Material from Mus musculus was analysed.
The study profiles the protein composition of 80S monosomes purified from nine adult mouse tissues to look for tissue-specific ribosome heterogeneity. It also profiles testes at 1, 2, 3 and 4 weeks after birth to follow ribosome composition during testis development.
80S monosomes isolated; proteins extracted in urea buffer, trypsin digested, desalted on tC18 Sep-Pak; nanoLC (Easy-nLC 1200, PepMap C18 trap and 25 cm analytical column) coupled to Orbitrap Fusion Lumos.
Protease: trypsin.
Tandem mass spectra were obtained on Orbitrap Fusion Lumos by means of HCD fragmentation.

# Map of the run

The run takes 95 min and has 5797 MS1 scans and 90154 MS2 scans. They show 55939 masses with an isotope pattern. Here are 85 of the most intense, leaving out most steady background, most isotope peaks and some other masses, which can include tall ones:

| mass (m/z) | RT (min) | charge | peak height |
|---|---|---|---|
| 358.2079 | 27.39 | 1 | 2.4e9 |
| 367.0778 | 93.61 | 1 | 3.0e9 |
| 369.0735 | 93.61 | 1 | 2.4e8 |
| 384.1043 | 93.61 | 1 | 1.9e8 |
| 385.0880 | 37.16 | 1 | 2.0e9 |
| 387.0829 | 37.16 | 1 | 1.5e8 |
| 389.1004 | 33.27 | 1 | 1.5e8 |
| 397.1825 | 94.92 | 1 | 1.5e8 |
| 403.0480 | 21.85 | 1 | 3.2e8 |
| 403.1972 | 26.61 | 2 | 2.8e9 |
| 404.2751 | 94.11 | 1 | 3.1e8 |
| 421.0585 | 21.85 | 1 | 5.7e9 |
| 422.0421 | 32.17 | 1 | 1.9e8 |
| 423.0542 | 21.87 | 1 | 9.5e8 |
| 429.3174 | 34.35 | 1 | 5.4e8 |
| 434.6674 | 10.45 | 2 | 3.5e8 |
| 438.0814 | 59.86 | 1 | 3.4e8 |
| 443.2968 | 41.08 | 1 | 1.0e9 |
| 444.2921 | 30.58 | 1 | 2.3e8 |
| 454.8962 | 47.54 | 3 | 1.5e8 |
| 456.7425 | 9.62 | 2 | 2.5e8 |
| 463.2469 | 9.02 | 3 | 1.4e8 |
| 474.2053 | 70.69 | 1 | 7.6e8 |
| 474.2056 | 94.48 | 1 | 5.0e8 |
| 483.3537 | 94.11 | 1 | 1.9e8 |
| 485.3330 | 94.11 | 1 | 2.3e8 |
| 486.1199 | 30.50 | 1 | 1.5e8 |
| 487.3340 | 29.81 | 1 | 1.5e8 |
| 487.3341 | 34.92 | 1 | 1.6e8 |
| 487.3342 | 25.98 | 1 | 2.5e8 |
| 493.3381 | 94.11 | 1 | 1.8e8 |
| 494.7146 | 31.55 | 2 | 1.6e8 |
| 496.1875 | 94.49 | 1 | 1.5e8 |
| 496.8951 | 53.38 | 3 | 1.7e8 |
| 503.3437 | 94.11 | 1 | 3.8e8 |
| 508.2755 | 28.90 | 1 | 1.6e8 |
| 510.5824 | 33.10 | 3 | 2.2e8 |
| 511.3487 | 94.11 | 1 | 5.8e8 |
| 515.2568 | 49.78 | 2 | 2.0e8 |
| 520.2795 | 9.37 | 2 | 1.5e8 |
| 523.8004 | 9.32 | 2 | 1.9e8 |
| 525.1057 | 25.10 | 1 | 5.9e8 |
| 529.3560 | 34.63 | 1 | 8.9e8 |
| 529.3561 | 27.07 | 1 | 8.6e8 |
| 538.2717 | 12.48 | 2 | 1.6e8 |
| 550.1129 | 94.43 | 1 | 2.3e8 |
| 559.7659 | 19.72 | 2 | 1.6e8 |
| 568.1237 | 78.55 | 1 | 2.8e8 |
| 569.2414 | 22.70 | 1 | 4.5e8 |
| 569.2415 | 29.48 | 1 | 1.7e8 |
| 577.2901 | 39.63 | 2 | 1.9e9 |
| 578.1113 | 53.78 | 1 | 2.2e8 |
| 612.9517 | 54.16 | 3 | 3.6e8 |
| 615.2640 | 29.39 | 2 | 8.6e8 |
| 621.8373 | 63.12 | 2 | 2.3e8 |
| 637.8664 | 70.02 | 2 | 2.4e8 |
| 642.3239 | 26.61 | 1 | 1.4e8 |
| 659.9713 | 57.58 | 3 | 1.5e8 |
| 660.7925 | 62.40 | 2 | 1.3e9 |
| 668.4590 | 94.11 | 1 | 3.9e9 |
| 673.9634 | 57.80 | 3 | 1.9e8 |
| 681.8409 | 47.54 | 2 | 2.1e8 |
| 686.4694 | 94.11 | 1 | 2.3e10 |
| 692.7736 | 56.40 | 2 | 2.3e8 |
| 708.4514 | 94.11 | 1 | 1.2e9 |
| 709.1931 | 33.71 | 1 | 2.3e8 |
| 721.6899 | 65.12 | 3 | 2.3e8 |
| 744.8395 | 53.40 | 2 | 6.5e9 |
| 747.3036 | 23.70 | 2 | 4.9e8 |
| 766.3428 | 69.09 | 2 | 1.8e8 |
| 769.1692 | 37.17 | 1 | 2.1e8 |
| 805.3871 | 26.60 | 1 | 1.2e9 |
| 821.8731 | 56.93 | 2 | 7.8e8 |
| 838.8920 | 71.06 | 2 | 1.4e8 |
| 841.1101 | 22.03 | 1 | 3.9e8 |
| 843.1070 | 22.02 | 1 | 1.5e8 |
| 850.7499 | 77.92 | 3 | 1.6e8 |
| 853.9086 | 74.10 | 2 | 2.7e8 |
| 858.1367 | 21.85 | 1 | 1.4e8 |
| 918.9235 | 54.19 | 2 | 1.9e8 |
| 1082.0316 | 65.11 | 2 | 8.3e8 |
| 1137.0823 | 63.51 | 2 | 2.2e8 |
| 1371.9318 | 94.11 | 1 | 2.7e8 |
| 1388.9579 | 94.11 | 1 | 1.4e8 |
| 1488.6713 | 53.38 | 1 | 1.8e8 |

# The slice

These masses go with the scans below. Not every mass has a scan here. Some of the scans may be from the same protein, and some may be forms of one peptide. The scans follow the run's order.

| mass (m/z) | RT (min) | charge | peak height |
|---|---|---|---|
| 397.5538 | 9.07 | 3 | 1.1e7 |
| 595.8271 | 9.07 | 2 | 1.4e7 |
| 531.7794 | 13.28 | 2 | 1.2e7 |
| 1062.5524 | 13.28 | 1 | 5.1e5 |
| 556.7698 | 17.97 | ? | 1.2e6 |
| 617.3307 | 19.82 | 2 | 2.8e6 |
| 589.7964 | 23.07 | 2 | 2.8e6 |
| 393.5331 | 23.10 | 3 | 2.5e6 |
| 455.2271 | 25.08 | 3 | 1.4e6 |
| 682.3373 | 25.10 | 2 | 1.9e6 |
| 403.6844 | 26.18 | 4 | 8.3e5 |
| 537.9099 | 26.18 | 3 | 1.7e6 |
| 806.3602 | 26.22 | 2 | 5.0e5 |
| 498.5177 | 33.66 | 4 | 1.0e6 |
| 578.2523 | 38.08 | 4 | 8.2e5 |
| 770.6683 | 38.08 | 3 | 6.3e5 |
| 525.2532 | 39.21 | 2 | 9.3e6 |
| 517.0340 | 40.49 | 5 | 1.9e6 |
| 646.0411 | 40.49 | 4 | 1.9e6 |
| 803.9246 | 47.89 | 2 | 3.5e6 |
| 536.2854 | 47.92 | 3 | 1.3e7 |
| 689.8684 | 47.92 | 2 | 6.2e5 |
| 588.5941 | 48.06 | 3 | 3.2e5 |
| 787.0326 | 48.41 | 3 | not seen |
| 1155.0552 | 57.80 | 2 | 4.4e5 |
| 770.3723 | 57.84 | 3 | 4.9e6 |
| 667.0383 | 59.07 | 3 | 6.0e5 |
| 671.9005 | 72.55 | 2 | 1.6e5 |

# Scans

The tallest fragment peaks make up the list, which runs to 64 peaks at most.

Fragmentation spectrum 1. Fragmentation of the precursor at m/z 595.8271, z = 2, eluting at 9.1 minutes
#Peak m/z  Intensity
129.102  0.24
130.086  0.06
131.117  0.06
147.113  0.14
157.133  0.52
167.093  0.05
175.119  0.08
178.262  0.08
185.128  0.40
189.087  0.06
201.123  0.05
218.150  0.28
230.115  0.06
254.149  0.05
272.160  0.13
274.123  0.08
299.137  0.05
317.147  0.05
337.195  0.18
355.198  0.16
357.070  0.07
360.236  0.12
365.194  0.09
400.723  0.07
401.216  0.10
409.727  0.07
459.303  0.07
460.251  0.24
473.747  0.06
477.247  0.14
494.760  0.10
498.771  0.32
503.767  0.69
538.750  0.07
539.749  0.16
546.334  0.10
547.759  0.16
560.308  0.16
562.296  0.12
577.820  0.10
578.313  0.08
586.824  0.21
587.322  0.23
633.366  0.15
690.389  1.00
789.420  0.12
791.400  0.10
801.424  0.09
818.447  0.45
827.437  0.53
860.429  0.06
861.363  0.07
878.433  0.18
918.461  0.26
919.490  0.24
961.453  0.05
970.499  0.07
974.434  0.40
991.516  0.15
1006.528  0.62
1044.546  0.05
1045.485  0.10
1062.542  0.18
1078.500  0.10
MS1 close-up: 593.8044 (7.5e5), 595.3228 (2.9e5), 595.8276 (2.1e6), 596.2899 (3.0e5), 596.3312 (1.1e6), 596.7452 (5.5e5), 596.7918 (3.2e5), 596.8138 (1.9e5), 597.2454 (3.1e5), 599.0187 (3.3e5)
Ranking: {"ALSTQGSSVGRK": "near certain"}
Source protein: Asialoglycoprotein receptor 1 (Asgr1, P34927)
Assigned peaks:
m/z 690.389: y7
m/z 503.767: y10^2+
m/z 1006.528: y10
m/z 157.133: a2
m/z 818.447: y8
m/z 185.128: b2
m/z 460.251: y9^2+
m/z 919.490: y9
m/z 129.102: y1-H2O
m/z 587.322: p-H2O^2+ iso1
m/z 586.824: p-H2O^2+
m/z 355.198: b4-H2O
m/z 560.308: y11^2+
m/z 633.366: y6
m/z 147.113: y1
m/z 272.160: b3
m/z 360.236: y3
m/z 401.216: y8-NH3^2+
m/z 494.760: y10-H2O^2+
m/z 546.334: y5
m/z 801.424: y8-NH3
m/z 400.723: y8-H2O^2+
m/z 409.727: y8^2+
m/z 459.303: y4
m/z 230.115: int(TQ)
m/z 189.087: int(ST)
m/z 130.086: y1-NH3
m/z 1044.546: b11
m/z 254.149: b3-H2O
m/z 299.137: int(STQ-H2O)
m/z 201.123: int(LS)
m/z 317.147: int(STQ)

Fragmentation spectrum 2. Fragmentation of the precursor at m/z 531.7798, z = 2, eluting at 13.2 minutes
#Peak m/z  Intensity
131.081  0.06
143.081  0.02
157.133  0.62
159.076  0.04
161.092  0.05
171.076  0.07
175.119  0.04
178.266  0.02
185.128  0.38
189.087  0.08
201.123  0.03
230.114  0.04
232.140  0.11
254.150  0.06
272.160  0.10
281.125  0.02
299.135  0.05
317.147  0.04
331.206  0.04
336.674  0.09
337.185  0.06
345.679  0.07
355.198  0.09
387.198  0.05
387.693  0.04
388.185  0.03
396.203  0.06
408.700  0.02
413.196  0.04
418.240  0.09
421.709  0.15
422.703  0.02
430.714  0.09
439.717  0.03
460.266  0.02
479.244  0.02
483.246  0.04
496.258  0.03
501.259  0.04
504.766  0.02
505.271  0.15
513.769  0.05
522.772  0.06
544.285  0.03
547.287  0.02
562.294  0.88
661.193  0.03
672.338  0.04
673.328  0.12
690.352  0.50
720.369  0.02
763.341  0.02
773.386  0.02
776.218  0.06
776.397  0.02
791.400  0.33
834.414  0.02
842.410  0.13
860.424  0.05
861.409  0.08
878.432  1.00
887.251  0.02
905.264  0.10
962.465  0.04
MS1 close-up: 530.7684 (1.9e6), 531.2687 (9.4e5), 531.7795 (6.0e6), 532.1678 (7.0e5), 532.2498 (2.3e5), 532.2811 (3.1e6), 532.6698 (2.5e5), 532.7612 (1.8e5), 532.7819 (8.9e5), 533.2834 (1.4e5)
Against scan 1, this peptide measures about 128.09 Da lighter. The peaks in common include scan 1's b2 and b3. Moved by the same mass: that scan's y3 to 232.140 (y2 here), y4 to 331.206 (y3 here), y5 to 418.240 (y4 here), y6 to 505.271 (y5 here), y7 to 562.294 (y6 here).
Ranking: {"ALSTQGSSVGR": "near certain"}
Source protein: Asialoglycoprotein receptor 1 (Asgr1, P34927)
Assigned peaks:
m/z 878.432: y9
m/z 562.294: y6
m/z 157.133: a2
m/z 690.352: y7
m/z 185.128: b2
m/z 791.400: y8
m/z 505.271: y5
m/z 673.328: y7-NH3
m/z 232.140: y2
m/z 272.160: b3
m/z 418.240: y4
m/z 336.674: y7-H2O^2+
m/z 355.198: b4-H2O
m/z 430.714: y9-H2O^2+
m/z 861.409: y9-NH3
m/z 189.087: int(ST)
m/z 171.076: int(ST-H2O)
m/z 345.679: y7^2+
m/z 396.203: y8^2+
m/z 522.772: p-H2O^2+
m/z 254.150: b3-H2O
m/z 860.424: y9-H2O
m/z 387.198: y8-H2O^2+
m/z 299.135: int(STQ-H2O)
m/z 161.092: int(ST-CO)
m/z 230.114: int(TQ)
m/z 175.119: y1
m/z 331.206: y3
m/z 672.338: y7-H2O
m/z 387.693: y8-NH3^2+
m/z 317.147: int(STQ)
m/z 439.717: y9^2+
m/z 201.123: int(LS)
m/z 496.258: y10^2+
m/z 544.285: y6-H2O
m/z 773.386: y8-H2O

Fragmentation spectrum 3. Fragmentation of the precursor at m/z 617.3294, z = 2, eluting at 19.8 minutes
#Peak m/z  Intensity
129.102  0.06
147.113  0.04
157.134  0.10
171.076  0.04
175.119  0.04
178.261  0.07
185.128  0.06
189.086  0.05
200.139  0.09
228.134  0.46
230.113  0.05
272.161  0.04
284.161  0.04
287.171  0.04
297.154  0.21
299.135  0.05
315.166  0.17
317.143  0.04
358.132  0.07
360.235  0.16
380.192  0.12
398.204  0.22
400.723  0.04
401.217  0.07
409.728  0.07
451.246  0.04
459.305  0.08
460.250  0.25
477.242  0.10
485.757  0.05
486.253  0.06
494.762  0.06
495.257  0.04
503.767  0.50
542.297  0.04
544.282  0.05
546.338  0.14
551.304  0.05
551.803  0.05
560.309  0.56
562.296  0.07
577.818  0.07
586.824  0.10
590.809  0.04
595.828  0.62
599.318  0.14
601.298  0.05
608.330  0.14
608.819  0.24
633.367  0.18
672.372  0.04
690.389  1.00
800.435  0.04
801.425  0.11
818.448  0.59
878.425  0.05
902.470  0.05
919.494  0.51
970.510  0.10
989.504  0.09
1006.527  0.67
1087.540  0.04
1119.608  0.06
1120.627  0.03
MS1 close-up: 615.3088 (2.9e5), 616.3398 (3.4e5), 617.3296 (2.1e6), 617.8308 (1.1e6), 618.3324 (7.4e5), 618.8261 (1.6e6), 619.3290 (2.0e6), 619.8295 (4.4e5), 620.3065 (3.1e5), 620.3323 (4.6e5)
Relative to scan 1, this peptide measures about 43.00 Da heavier. Recurring here: scan 1's y7, y8, y8^2+, y9, y9^2+, y10, y10^2+ and y11^2+. Shifted by that mass: that scan's b2 to 228.134, b3 to 315.166, b11 to 1087.540.
Ranking: {"(carb)-ALSTQGSSVGRK": "very likely"}
Source protein: Asialoglycoprotein receptor 1 (Asgr1, P34927)
Assigned peaks:
m/z 690.389: y7
m/z 1006.527: y10
m/z 818.448: y8
m/z 560.309: y11^2+
m/z 919.494: y9
m/z 503.767: y10^2+
m/z 228.134: b2
m/z 460.250: y9^2+
m/z 608.819: p-NH3^2+
m/z 398.204: b4-H2O
m/z 297.154: b3-H2O
m/z 633.367: y6
m/z 315.166: b3
m/z 360.235: y3
m/z 608.330: p-H2O^2+
m/z 546.338: y5
m/z 801.425: y8-NH3
m/z 989.504: y10-NH3
m/z 200.139: a2
m/z 459.305: y4
m/z 409.728: y8^2+
m/z 401.217: y8-NH3^2+
m/z 1119.608: y11
m/z 494.762: y10-H2O^2+
m/z 129.102: y1-H2O
m/z 551.803: y11-H2O^2+ iso1
m/z 230.113: int(TQ)
m/z 902.470: y9-NH3
m/z 299.135: int(STQ-H2O)
m/z 551.304: y11-H2O^2+
m/z 189.086: int(ST)
m/z 601.298: b6
m/z 400.723: y8-H2O^2+
m/z 317.143: int(STQ)
m/z 147.113: y1
m/z 451.246: y9-H2O^2+
m/z 1087.540: b11
m/z 800.435: y8-H2O
m/z 495.257: y10-NH3^2+
m/z 287.171: a3
m/z 171.076: int(ST-H2O)
m/z 672.372: y7-H2O

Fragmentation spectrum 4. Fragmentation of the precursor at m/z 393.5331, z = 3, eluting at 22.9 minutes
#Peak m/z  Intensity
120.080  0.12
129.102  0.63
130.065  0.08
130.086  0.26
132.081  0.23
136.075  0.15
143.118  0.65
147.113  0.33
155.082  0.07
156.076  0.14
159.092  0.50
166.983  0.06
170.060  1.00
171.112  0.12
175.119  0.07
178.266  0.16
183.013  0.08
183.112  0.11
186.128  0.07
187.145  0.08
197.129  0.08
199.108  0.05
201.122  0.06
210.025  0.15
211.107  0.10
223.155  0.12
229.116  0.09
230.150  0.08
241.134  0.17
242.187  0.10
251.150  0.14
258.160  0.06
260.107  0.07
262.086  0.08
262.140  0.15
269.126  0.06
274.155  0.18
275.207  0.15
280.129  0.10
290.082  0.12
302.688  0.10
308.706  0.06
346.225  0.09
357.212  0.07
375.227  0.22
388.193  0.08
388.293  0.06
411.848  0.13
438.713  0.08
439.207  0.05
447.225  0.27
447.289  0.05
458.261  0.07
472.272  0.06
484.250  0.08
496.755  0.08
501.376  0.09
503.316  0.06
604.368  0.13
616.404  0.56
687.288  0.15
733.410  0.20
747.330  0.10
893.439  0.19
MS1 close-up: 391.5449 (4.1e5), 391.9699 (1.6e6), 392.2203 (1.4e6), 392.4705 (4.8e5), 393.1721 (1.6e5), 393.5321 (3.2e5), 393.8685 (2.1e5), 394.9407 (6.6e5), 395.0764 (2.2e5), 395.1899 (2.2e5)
Ranking: {"WVC(cam)ETKLDK": "near certain"}
Source protein: Asialoglycoprotein receptor 1 (Asgr1, P34927)
Assigned peaks:
m/z 129.102: y1-H2O
m/z 159.092: imm(W)
m/z 147.113: y1
m/z 447.225: y7^2+
m/z 130.086: y1-NH3
m/z 375.227: y3
m/z 733.410: y6
m/z 893.439: y7
m/z 262.140: y2
m/z 604.368: y5
m/z 302.688: y5^2+
m/z 496.755: y8^2+
m/z 438.713: y7-NH3^2+
m/z 458.261: int(TKLD)
m/z 357.212: y3-H2O
m/z 258.160: a2
m/z 503.316: y4

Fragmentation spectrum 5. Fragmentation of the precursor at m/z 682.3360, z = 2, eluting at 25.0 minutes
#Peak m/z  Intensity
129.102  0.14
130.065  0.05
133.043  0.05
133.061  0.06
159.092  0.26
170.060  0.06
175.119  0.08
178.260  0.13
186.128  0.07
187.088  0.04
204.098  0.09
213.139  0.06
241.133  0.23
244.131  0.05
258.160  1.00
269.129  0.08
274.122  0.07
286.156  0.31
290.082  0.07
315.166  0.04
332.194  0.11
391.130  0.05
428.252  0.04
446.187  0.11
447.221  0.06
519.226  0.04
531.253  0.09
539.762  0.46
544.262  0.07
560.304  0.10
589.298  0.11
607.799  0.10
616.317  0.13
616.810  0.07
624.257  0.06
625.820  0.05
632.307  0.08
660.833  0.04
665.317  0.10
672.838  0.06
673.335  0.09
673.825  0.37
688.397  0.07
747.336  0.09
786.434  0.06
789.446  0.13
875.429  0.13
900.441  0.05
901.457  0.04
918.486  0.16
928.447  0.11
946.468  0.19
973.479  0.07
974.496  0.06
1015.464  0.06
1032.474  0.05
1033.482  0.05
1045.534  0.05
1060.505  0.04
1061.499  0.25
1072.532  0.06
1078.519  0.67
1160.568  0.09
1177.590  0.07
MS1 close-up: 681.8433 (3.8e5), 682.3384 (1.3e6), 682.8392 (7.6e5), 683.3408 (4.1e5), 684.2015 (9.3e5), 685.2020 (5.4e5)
Against scan 4, the neutral mass is about 185.08 Da heavier. Shifted by that mass: that scan's y1 to 332.194 (y3 here), y2 to 447.221 (y4 here), y3 to 560.304 (y5 here), y4 to 688.397 (y6 here), y5 to 789.446 (y7 here).
Ranking: {"WVC(cam)ETKLDKAN": "near certain"}
Source protein: Asialoglycoprotein receptor 1 (Asgr1, P34927)
Assigned peaks:
m/z 258.160: a2
m/z 1078.519: y9
m/z 539.762: y9^2+
m/z 673.825: p-NH3^2+
m/z 286.156: b2
m/z 159.092: imm(W)
m/z 1061.499: y9-NH3
m/z 918.486: y8
m/z 616.317: b10^2+
m/z 789.446: y7
m/z 589.298: y10^2+
m/z 332.194: y3
m/z 446.187: b3
m/z 607.799: b10-NH3^2+
m/z 560.304: y5
m/z 673.335: p-H2O^2+
m/z 204.098: y2
m/z 1160.568: b9
m/z 531.253: y9-NH3^2+
m/z 290.082: int(C(cam)E)
m/z 1177.590: y10
m/z 688.397: y6
m/z 1015.464: b8-NH3
m/z 447.221: y4
m/z 133.061: y1
m/z 133.043: imm(C(cam))
m/z 1033.482: b8 iso1
m/z 1032.474: b8
m/z 244.131: int(DK)
m/z 391.130: int(C(cam)ET)
m/z 519.226: int(C(cam)ETK)
m/z 1060.505: y9-H2O
m/z 901.457: y8-NH3
m/z 428.252: int(LDKA)
m/z 315.166: y3-NH3

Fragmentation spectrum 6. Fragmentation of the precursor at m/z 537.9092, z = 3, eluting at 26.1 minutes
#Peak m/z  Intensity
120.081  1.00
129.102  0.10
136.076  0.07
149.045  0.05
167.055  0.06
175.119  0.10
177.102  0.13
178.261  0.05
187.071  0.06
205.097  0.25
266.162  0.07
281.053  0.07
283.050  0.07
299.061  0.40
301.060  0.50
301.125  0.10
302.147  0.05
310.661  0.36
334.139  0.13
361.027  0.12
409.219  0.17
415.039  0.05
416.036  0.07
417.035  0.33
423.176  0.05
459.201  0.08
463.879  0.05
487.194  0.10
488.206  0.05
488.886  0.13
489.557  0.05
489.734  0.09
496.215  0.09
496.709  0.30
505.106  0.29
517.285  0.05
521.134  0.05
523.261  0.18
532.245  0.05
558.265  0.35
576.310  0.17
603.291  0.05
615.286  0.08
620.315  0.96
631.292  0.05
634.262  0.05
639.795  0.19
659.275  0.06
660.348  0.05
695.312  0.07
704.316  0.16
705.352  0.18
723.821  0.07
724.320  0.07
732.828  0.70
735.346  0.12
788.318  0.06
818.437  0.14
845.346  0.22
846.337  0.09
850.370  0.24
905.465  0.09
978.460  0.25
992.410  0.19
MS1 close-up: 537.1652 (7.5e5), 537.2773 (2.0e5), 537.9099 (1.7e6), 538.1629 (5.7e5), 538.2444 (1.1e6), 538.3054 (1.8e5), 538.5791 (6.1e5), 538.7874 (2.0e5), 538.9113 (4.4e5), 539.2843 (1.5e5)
Ranking: {"FGEYHKDDPNSFR": "near certain"}
Source protein: Protein transport protein Sec23A (Sec23a, Q01405)
Assigned peaks:
m/z 120.081: imm(F)
m/z 620.315: y5
m/z 732.828: y12^2+
m/z 310.661: y5^2+
m/z 558.265: y9^2+
m/z 496.709: b8^2+
m/z 978.460: y8
m/z 205.097: b2
m/z 850.370: y7
m/z 639.795: y10^2+
m/z 992.410: b8
m/z 523.261: y4
m/z 409.219: y3
m/z 704.316: y11^2+
m/z 177.102: a2
m/z 334.139: b3
m/z 488.886: y12^3+
m/z 735.346: y6
m/z 175.119: y1
m/z 487.194: int(GEYH)
m/z 496.215: int(HKDD)
m/z 489.734: y8^2+
m/z 724.320: y12-NH3^2+
m/z 136.076: imm(Y)
m/z 266.162: int(HK)
m/z 695.312: y11-H2O^2+
m/z 723.821: y12-H2O^2+
m/z 187.071: int(GE)
m/z 302.147: y5-NH3^2+
m/z 603.291: y5-NH3
m/z 634.262: b5

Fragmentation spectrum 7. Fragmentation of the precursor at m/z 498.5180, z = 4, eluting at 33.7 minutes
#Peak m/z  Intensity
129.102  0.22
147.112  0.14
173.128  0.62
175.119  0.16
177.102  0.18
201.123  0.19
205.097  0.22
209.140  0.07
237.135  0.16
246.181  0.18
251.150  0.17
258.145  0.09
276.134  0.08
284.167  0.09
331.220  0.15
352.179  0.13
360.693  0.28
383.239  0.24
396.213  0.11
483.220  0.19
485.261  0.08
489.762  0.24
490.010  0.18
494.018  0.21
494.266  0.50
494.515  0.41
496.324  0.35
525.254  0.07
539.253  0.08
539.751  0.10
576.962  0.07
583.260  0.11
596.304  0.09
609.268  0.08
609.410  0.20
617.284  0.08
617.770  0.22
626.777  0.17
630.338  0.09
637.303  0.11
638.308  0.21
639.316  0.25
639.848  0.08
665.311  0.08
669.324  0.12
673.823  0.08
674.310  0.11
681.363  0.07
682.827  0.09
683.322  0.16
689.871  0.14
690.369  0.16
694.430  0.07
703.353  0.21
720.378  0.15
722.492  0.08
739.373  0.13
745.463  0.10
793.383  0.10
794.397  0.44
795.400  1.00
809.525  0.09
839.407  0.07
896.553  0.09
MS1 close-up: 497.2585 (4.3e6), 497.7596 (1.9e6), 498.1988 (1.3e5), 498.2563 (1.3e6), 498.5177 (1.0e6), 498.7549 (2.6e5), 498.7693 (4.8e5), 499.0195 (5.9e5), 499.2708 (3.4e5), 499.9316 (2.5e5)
Ranking: {"QQKDLTEDHSSLLLHVK": "near certain"}
Source protein: Asialoglycoprotein receptor 1 (Asgr1, P34927)
Assigned peaks:
m/z 173.128: int(SL-CO)
m/z 494.266: p-NH3^4+
m/z 494.515: p-NH3^4+ iso1
m/z 496.324: y4
m/z 383.239: y3
m/z 129.102: y1-H2O
m/z 494.018: p-H2O^4+
m/z 609.410: y5
m/z 201.123: int(SL)
m/z 483.220: b4-NH3
m/z 246.181: y2
m/z 251.150: int(LH)
m/z 626.777: b11-NH3^2+
m/z 690.369: y12^2+ iso1
m/z 237.135: int(HV)
m/z 683.322: b12-NH3^2+
m/z 147.112: y1
m/z 689.871: y12^2+
m/z 739.373: b13-H2O^2+
m/z 583.260: b10-NH3^2+
m/z 539.751: b9-NH3^2+
m/z 896.553: y8
m/z 630.338: y11-H2O^2+
m/z 596.304: b5-NH3
m/z 809.525: y7
m/z 682.827: b12-H2O^2+
m/z 539.253: b9-H2O^2+
m/z 722.492: y6
m/z 681.363: y12-NH3^2+
m/z 209.140: int(HV-CO)

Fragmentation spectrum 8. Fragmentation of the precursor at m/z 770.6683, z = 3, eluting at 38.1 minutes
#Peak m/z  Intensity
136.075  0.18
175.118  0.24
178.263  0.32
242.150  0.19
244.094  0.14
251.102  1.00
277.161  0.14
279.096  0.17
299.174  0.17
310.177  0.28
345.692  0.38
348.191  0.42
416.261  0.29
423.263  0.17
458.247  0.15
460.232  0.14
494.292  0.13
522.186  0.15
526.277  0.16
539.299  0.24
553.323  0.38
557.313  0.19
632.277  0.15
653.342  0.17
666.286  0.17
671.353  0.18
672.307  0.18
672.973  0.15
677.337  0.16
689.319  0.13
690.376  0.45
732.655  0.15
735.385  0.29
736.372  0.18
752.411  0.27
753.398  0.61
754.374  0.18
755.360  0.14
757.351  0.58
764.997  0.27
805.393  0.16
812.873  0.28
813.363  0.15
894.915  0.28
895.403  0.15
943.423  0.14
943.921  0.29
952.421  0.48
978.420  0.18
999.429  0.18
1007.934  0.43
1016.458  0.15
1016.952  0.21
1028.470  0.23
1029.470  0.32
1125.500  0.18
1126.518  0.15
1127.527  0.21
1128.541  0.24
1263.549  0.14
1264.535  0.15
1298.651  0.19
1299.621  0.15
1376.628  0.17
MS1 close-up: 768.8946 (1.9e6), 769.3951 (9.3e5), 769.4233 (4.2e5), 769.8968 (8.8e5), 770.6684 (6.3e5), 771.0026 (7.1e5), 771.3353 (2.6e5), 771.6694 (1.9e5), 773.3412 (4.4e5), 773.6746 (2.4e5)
Ranking: {"DYQDFQHLDNDNDHHQLR": "near certain"}
Source protein: Asialoglycoprotein receptor 1 (Asgr1, P34927)
Assigned peaks:
m/z 251.102: a2
m/z 757.351: y12^2+
m/z 952.421: y15^2+
m/z 690.376: y5
m/z 1007.934: y16-NH3^2+
m/z 345.692: y5^2+
m/z 553.323: y4
m/z 416.261: y3
m/z 943.921: y15-NH3^2+
m/z 812.873: y13-NH3^2+
m/z 894.915: y14^2+
m/z 764.997: p-NH3^3+
m/z 175.118: y1
m/z 1016.952: y16^2+ iso1
m/z 242.150: int(QL)
m/z 136.075: imm(Y)
m/z 279.096: b2
m/z 1376.628: y11
m/z 526.277: int(FQHL)
m/z 805.393: y6
m/z 632.277: y10^2+
m/z 1016.458: y16^2+
m/z 522.186: b4
m/z 244.094: int(QD)
m/z 1263.549: y10
m/z 277.161: y4^2+
m/z 943.423: y15-H2O^2+
m/z 460.232: y7^2+

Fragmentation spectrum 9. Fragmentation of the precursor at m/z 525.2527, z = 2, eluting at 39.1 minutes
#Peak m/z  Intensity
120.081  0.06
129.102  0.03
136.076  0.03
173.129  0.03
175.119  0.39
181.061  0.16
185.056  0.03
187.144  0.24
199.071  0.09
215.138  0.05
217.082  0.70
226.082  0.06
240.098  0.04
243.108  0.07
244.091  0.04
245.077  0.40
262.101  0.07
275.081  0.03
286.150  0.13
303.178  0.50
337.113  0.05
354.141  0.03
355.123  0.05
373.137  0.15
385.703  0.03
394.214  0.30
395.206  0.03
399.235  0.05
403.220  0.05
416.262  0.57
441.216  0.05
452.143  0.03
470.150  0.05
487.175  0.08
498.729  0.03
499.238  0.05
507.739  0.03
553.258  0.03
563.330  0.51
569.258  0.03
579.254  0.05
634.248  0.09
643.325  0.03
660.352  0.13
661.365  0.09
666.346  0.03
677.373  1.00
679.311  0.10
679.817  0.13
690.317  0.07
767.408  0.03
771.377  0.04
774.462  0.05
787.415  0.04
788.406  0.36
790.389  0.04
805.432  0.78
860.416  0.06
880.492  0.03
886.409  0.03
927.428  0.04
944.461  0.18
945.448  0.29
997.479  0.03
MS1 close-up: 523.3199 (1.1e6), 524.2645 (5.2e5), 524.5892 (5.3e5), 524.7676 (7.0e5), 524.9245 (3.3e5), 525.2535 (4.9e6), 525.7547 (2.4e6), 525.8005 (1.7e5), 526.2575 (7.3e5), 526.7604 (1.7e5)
Ranking: {"DEQNFLQR": "near certain"}
Source protein: Asialoglycoprotein receptor 1 (Asgr1, P34927)
Assigned peaks:
m/z 677.373: y5
m/z 805.432: y6
m/z 217.082: a2
m/z 416.262: y3
m/z 563.330: y4
m/z 303.178: y2
m/z 245.077: b2
m/z 175.119: y1
m/z 788.406: y6-NH3
m/z 373.137: b3
m/z 286.150: y2-NH3
m/z 660.352: y5-NH3
m/z 634.248: b5
m/z 487.175: b4
m/z 243.108: int(QN)
m/z 120.081: imm(F)
m/z 399.235: y3-NH3
m/z 355.123: b3-H2O
m/z 403.220: y6^2+
m/z 470.150: b4-NH3

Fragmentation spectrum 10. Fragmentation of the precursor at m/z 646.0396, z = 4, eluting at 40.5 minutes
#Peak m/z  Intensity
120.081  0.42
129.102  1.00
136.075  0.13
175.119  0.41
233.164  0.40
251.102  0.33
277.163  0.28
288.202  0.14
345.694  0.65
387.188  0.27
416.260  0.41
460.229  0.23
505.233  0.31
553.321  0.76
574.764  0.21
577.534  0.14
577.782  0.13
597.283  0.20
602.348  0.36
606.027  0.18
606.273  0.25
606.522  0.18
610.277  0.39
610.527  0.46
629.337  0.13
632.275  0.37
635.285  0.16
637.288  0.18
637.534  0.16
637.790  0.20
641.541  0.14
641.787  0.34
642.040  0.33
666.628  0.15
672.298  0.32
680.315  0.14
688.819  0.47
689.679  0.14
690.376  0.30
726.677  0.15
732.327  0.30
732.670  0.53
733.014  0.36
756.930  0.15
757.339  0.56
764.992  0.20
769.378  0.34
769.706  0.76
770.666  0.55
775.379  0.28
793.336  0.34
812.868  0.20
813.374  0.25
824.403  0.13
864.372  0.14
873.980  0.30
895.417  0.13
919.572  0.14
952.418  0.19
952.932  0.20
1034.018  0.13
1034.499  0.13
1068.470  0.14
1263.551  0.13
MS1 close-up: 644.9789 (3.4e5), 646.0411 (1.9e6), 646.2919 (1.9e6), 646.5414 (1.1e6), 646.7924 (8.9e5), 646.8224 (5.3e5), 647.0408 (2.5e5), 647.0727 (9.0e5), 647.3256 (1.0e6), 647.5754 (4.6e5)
Against scan 8, this peptide measures about 271.15 Da heavier. Recurring here: that scan's y4^2+, y5, y5^2+, y7^2+, y10, y10^2+, y12^2+ and y15^2+. Shifted by that mass: scan 8's b4 to 793.336 (b6 here).
Ranking: {"(ac)-TKDYQDFQHLDNDNDHHQLR": "near certain"}
Source protein: Asialoglycoprotein receptor 1 (Asgr1, P34927)
Assigned peaks:
m/z 553.321: y4
m/z 345.694: y5^2+
m/z 757.339: y12^2+
m/z 770.666: y18^3+
m/z 688.819: y11^2+
m/z 610.527: y19^4+ iso1
m/z 120.081: imm(F)
m/z 175.119: y1
m/z 416.260: y3
m/z 610.277: y19^4+
m/z 632.275: y10^2+
m/z 641.787: p-NH3^4+
m/z 793.336: b6
m/z 642.040: p-NH3^4+ iso1
m/z 505.233: y12^3+
m/z 732.327: y17^3+
m/z 690.376: y5
m/z 277.163: y4^2+
m/z 387.188: b3
m/z 813.374: y19^3+
m/z 460.229: y7^2+
m/z 574.764: y9^2+
m/z 812.868: y13-NH3^2+
m/z 952.418: y15^2+
m/z 635.285: y15^3+
m/z 641.541: p-H2O^4+
m/z 680.315: y11-NH3^2+
m/z 1068.470: b8
m/z 288.202: y2
m/z 1263.551: y10
m/z 136.075: imm(Y)

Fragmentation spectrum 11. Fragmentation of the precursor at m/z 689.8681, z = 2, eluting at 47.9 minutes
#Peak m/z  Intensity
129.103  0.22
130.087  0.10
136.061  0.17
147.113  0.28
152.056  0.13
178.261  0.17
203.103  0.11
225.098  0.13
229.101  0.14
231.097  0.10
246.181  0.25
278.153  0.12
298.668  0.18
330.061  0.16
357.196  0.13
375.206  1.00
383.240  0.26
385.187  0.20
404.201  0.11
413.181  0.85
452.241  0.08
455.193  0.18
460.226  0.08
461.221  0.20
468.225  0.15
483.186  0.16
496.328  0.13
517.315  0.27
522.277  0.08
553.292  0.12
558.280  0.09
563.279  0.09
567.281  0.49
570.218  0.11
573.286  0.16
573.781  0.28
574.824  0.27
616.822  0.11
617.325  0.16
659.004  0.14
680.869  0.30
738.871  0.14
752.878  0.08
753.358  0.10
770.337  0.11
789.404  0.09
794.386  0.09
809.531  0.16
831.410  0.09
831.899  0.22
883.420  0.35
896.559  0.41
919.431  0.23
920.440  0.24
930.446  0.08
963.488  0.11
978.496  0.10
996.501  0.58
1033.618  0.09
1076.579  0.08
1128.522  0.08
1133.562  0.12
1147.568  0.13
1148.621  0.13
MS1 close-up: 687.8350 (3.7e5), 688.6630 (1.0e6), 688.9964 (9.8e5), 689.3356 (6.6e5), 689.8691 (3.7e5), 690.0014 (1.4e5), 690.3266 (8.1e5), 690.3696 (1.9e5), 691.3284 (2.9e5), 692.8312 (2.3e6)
Relative to scan 7, this peptide measures about 612.32 Da lighter. Recurring here: that scan's y1, y2, y3, y4, y7 and y8.
Ranking: {"TEDHSSLLLHVK": "near certain"}
Source protein: Asialoglycoprotein receptor 1 (Asgr1, P34927)
Assigned peaks:
m/z 996.501: b9
m/z 567.281: b10^2+
m/z 896.559: y8
m/z 883.420: b8
m/z 680.869: p-H2O^2+
m/z 147.113: y1
m/z 517.315: y9^2+
m/z 574.824: y10^2+
m/z 383.240: y3
m/z 246.181: y2
m/z 129.103: y1-H2O
m/z 455.193: a4
m/z 483.186: b4
m/z 809.531: y7
m/z 617.325: b11^2+ iso1
m/z 1148.621: y10
m/z 496.328: y4
m/z 225.098: int(HS)
m/z 1133.562: b10
m/z 203.103: a2
m/z 616.822: b11^2+
m/z 570.218: b5
m/z 770.337: b7
m/z 978.496: b9-H2O
m/z 130.087: y1-NH3
m/z 231.097: b2
m/z 1033.618: y9
m/z 558.280: b10-H2O^2+

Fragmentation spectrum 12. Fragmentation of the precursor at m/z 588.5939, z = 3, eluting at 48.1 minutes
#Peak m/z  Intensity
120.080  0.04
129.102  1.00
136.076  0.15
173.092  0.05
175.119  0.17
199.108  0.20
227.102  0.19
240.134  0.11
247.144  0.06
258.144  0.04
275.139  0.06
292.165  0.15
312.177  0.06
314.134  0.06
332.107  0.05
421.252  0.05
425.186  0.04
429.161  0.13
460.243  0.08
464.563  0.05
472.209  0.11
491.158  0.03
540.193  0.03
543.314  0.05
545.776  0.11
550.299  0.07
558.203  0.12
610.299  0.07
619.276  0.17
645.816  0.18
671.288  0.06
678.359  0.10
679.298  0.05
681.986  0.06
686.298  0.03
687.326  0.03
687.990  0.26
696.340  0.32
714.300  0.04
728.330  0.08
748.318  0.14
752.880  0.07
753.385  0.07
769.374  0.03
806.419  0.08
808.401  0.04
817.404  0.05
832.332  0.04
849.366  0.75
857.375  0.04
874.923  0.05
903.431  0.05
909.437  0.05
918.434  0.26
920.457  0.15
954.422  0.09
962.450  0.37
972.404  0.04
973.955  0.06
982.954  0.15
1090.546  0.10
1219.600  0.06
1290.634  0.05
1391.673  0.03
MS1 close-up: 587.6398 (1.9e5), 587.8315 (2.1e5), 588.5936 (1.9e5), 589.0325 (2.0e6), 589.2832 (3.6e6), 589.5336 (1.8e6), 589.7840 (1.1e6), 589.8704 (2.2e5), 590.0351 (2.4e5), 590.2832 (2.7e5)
Ranking: {"KSGYQDMPEYENFR": "very likely"}
Source protein: Protein transport protein Sec23A (Sec23a, Q01405)
Assigned peaks:
m/z 199.108: b2-NH3
m/z 175.119: y1
m/z 136.076: imm(Y)
m/z 954.422: y7
m/z 728.330: y5
m/z 679.298: b6
m/z 857.375: y6
m/z 120.080: imm(F)

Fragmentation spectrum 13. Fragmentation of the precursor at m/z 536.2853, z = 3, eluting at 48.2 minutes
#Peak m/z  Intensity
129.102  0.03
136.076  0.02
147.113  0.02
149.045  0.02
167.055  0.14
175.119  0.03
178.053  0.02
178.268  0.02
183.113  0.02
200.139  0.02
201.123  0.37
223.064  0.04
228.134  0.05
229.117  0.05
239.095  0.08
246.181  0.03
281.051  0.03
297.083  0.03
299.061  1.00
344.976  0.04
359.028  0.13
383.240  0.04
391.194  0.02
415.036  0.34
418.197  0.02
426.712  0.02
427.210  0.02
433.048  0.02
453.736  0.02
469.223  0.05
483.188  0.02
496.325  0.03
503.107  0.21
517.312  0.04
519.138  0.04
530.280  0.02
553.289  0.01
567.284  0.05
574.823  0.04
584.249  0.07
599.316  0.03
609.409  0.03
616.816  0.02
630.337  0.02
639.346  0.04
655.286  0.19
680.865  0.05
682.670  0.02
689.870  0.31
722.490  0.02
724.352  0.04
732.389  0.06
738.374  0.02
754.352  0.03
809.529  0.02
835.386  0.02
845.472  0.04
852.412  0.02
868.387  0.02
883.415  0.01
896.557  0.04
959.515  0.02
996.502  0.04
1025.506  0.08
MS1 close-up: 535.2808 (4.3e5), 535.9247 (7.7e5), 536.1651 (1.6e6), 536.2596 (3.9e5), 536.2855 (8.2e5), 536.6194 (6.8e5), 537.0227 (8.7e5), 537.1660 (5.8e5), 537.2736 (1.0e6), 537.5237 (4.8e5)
Relative to scan 11, the neutral mass is about 228.11 Da heavier. The two peak together, so the shorter may have broken off the longer in the ion source. The peaks in common include scan 11's y1, y2, y3, y4, y7, y8, y9^2+ and y10^2+.
Ranking: {"DLTEDHSSLLLHVK": "near certain"}
Source protein: Asialoglycoprotein receptor 1 (Asgr1, P34927)
Assigned peaks:
m/z 201.123: a2
m/z 689.870: y12^2+
m/z 229.117: b2
m/z 680.865: y12-H2O^2+
m/z 896.557: y8
m/z 383.240: y3
m/z 517.312: y9^2+
m/z 639.346: y11^2+
m/z 574.823: y10^2+
m/z 496.325: y4
m/z 129.102: y1-H2O
m/z 609.409: y5
m/z 246.181: y2
m/z 809.529: y7
m/z 630.337: y11-H2O^2+
m/z 530.280: p-H2O^3+
m/z 722.490: y6
m/z 147.113: y1

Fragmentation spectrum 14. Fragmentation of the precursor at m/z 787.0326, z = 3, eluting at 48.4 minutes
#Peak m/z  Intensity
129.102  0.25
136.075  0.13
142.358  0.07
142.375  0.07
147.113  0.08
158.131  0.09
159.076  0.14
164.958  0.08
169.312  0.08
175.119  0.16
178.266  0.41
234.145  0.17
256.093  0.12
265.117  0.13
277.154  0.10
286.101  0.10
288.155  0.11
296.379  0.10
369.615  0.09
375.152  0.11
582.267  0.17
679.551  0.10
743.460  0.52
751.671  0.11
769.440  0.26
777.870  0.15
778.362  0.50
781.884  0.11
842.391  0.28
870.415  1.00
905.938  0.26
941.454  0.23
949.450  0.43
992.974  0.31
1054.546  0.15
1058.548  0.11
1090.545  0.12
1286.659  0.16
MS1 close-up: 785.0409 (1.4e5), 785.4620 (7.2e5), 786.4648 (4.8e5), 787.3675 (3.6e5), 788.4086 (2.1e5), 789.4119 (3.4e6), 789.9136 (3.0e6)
Ranking: {"ASDTSSAPEDSEKLVGDSVSYSK": "very likely"}
Source protein: Sodium-dependent phosphate transporter 2 (Slc20a2, Q80UP8)
Assigned peaks:
m/z 870.415: y16^2+
m/z 949.450: y18^2+
m/z 992.974: y19^2+
m/z 842.391: y8
m/z 905.938: y17^2+
m/z 129.102: y1-H2O
m/z 941.454: y9
m/z 234.145: y2
m/z 1054.546: y10
m/z 159.076: b2
m/z 136.075: imm(Y)
m/z 256.093: b3-H2O
m/z 375.152: b4
m/z 147.113: y1

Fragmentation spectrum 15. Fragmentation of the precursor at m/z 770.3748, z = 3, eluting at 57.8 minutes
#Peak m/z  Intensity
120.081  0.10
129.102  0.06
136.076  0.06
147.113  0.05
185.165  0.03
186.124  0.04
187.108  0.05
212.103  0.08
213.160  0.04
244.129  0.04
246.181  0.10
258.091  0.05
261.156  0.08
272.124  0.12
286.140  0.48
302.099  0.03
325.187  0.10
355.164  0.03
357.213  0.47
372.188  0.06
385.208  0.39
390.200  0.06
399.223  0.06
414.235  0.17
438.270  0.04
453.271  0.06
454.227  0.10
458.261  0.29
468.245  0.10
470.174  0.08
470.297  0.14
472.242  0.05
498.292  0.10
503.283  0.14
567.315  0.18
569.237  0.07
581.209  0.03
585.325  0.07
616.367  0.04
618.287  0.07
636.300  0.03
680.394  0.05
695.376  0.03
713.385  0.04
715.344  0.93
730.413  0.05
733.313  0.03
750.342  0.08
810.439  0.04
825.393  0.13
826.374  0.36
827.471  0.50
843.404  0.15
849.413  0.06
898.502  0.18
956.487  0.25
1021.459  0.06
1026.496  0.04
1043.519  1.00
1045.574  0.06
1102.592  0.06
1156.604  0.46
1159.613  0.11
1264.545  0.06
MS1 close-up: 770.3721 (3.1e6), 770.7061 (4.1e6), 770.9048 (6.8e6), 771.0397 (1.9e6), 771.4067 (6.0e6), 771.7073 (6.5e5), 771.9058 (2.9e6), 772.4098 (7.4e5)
Ranking: {"YGKDATNVGDEGGFAPNILENK": "near certain"}
Source protein: Alpha-enolase (Eno1, P17182)
Assigned peaks:
m/z 827.471: y7
m/z 898.502: y8
m/z 567.315: int(PNILE)
m/z 414.235: y7^2+
m/z 503.283: y4
m/z 272.124: int(VGD)
m/z 1159.613: y11
m/z 325.187: int(PNI)
m/z 120.081: imm(F)
m/z 750.342: b7
m/z 261.156: y2
m/z 618.287: b6-H2O
m/z 136.076: imm(Y)
m/z 1264.545: b13
m/z 1045.574: y9
m/z 849.413: b8
m/z 390.200: y3
m/z 129.102: y1-H2O
m/z 1021.459: b10
m/z 1102.592: y10
m/z 372.188: y3-H2O
m/z 147.113: y1
m/z 730.413: y6
m/z 810.439: y7-NH3
m/z 616.367: y5
m/z 438.270: int(PNIL)
m/z 244.129: y2-NH3
m/z 713.385: y6-NH3
m/z 733.313: b7-NH3
m/z 636.300: b6
m/z 302.099: int(GDE)
Looks chimeric with: LGDVISIQPC(cam)PDVK [z=2] - y2 246.181, b3 286.140, b4 385.208, y4 458.261, b5 498.292, b6 585.325, y6 715.344, y7 843.404, y8 956.487, y9 1043.519, y10 1156.604

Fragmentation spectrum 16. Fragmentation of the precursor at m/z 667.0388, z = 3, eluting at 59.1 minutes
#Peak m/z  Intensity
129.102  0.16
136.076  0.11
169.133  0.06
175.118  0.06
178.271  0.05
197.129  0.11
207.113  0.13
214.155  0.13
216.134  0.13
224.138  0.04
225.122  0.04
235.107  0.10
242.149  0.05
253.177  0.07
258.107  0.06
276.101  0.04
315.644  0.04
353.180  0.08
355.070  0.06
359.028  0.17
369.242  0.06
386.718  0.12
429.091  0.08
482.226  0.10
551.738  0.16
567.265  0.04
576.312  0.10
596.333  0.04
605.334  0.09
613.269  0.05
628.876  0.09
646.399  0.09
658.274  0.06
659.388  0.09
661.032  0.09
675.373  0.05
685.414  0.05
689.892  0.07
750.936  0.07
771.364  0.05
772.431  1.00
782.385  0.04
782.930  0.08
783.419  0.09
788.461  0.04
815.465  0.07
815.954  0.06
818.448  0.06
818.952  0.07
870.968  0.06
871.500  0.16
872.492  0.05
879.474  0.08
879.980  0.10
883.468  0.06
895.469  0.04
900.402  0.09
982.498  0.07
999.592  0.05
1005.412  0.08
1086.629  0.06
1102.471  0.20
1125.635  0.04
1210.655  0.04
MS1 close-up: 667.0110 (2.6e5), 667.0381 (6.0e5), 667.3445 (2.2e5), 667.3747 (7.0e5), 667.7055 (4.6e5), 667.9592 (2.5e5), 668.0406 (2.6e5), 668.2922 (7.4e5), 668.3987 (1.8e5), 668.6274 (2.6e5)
Ranking: {"QLQEMLGLSKVPVTQATR": "near certain"}
Source protein: Protein transport protein Sec23A (Sec23a, Q01405)
Assigned peaks:
m/z 772.431: y7
m/z 871.500: y8
m/z 214.155: a2
m/z 216.134: int(SK)
m/z 386.718: y7^2+
m/z 197.129: int(VP)
m/z 482.226: b4-NH3
m/z 879.980: y16^2+ iso1
m/z 576.312: y5
m/z 628.876: y12^2+
m/z 605.334: b11-H2O^2+
m/z 661.032: p-H2O^3+
m/z 353.180: b3-NH3
m/z 879.474: y16^2+
m/z 818.952: b15-NH3^2+ iso1
m/z 815.465: y15^2+
m/z 982.498: b9-H2O
m/z 750.936: y14^2+
m/z 818.448: b15-NH3^2+
m/z 1086.629: y10
m/z 175.118: y1
m/z 258.107: int(QE)
m/z 169.133: int(VP-CO)
m/z 870.968: y16-NH3^2+
m/z 242.149: b2
m/z 999.592: y9
m/z 613.269: b5-NH3
m/z 675.373: y6
m/z 685.414: y13^2+
m/z 895.469: b8-H2O
m/z 1210.655: b11-NH3
m/z 224.138: b2-H2O
m/z 782.385: b7-H2O
m/z 225.122: b2-NH3

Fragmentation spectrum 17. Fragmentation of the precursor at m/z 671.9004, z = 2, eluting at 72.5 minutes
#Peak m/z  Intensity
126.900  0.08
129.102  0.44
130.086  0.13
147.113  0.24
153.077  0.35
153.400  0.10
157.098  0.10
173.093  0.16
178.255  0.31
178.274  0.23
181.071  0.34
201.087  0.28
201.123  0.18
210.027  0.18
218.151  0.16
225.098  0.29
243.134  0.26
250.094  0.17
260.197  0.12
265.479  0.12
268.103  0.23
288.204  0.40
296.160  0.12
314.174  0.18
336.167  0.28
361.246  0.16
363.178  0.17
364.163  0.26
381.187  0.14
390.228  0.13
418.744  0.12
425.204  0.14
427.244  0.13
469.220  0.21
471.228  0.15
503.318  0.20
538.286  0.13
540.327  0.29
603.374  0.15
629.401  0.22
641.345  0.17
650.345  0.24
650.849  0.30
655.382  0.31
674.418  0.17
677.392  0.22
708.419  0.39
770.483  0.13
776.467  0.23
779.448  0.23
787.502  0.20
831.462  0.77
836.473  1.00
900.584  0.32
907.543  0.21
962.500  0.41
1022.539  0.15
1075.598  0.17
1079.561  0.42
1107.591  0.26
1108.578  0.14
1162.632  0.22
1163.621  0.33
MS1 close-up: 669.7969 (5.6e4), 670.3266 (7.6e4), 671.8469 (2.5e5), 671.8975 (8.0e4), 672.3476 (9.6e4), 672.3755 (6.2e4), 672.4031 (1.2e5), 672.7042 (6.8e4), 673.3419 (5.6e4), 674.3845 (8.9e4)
Ranking: {"EALELLK(carb)TAIAK": "very likely"}
Source protein: Alpha-enolase (Eno1, P17182)
Assigned peaks:
m/z 129.102: y1-H2O
m/z 900.584: y8
m/z 201.087: b2
m/z 147.113: y1
m/z 787.502: y7
m/z 503.318: y5
m/z 201.123: y2-NH3
m/z 314.174: b3
m/z 674.418: y6
m/z 218.151: y2
m/z 173.093: a2
m/z 425.204: b4-H2O
m/z 538.286: b5-H2O
m/z 130.086: y1-NH3
m/z 770.483: y7-NH3
m/z 296.160: b3-H2O

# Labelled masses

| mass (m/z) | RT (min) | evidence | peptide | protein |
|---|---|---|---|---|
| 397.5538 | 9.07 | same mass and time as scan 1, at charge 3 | ALSTQGSSVGRK | Asgr1 |
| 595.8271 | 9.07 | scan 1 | ALSTQGSSVGRK | Asgr1 |
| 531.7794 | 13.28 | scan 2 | ALSTQGSSVGR | Asgr1 |
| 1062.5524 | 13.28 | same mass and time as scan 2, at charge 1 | ALSTQGSSVGR | Asgr1 |
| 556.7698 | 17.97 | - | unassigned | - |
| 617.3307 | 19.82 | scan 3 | (carb)-ALSTQGSSVGRK | Asgr1 |
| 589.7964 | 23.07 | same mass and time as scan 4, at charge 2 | WVC(cam)ETKLDK | Asgr1 |
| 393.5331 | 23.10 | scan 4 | WVC(cam)ETKLDK | Asgr1 |
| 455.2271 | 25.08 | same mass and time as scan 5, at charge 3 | WVC(cam)ETKLDKAN | Asgr1 |
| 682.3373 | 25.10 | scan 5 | WVC(cam)ETKLDKAN | Asgr1 |
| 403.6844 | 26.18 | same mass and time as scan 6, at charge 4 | FGEYHKDDPNSFR | Sec23a |
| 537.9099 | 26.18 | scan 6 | FGEYHKDDPNSFR | Sec23a |
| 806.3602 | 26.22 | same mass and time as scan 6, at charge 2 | FGEYHKDDPNSFR | Sec23a |
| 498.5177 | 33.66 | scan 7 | QQKDLTEDHSSLLLHVK | Asgr1 |
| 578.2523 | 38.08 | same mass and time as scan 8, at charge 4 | DYQDFQHLDNDNDHHQLR | Asgr1 |
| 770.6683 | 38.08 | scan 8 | DYQDFQHLDNDNDHHQLR | Asgr1 |
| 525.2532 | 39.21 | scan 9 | DEQNFLQR | Asgr1 |
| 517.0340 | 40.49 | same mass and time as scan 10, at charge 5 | (ac)-TKDYQDFQHLDNDNDHHQLR | Asgr1 |
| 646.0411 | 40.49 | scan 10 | (ac)-TKDYQDFQHLDNDNDHHQLR | Asgr1 |
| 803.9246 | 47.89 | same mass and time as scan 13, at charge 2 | DLTEDHSSLLLHVK | Asgr1 |
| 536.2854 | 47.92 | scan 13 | DLTEDHSSLLLHVK | Asgr1 |
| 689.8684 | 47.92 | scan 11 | TEDHSSLLLHVK | Asgr1 |
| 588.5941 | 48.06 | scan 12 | KSGYQDMPEYENFR | Sec23a |
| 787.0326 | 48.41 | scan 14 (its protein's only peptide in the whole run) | ASDTSSAPEDSEKLVGDSVSYSK | Slc20a2 (rests on one peptide) |
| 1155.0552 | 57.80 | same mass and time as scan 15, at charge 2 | YGKDATNVGDEGGFAPNILENK | Eno1 |
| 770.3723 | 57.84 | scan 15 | YGKDATNVGDEGGFAPNILENK | Eno1 |
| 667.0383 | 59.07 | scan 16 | QLQEMLGLSKVPVTQATR | Sec23a |
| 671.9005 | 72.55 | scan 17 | EALELLK(carb)TAIAK | Eno1 |

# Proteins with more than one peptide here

- Scans 1, 2, 3, 4, 5, 7, 8, 9, 10, 11 and 13: 10 peptides of Asialoglycoprotein receptor 1 (Asgr1, P34927). These scans cover residues 2-21, 89-100, 111-127, 195-202 and 274-284 of its 284 residues.
- Scans 6, 12 and 16: 3 peptides of Protein transport protein Sec23A (Sec23a, Q01405). These scans cover residues 199-216, 557-569 and 669-682 of its 765 residues.
- Scans 15 and 17: 2 peptides of Alpha-enolase (Eno1, P17182). These scans cover residues 200-233 of its 434 residues.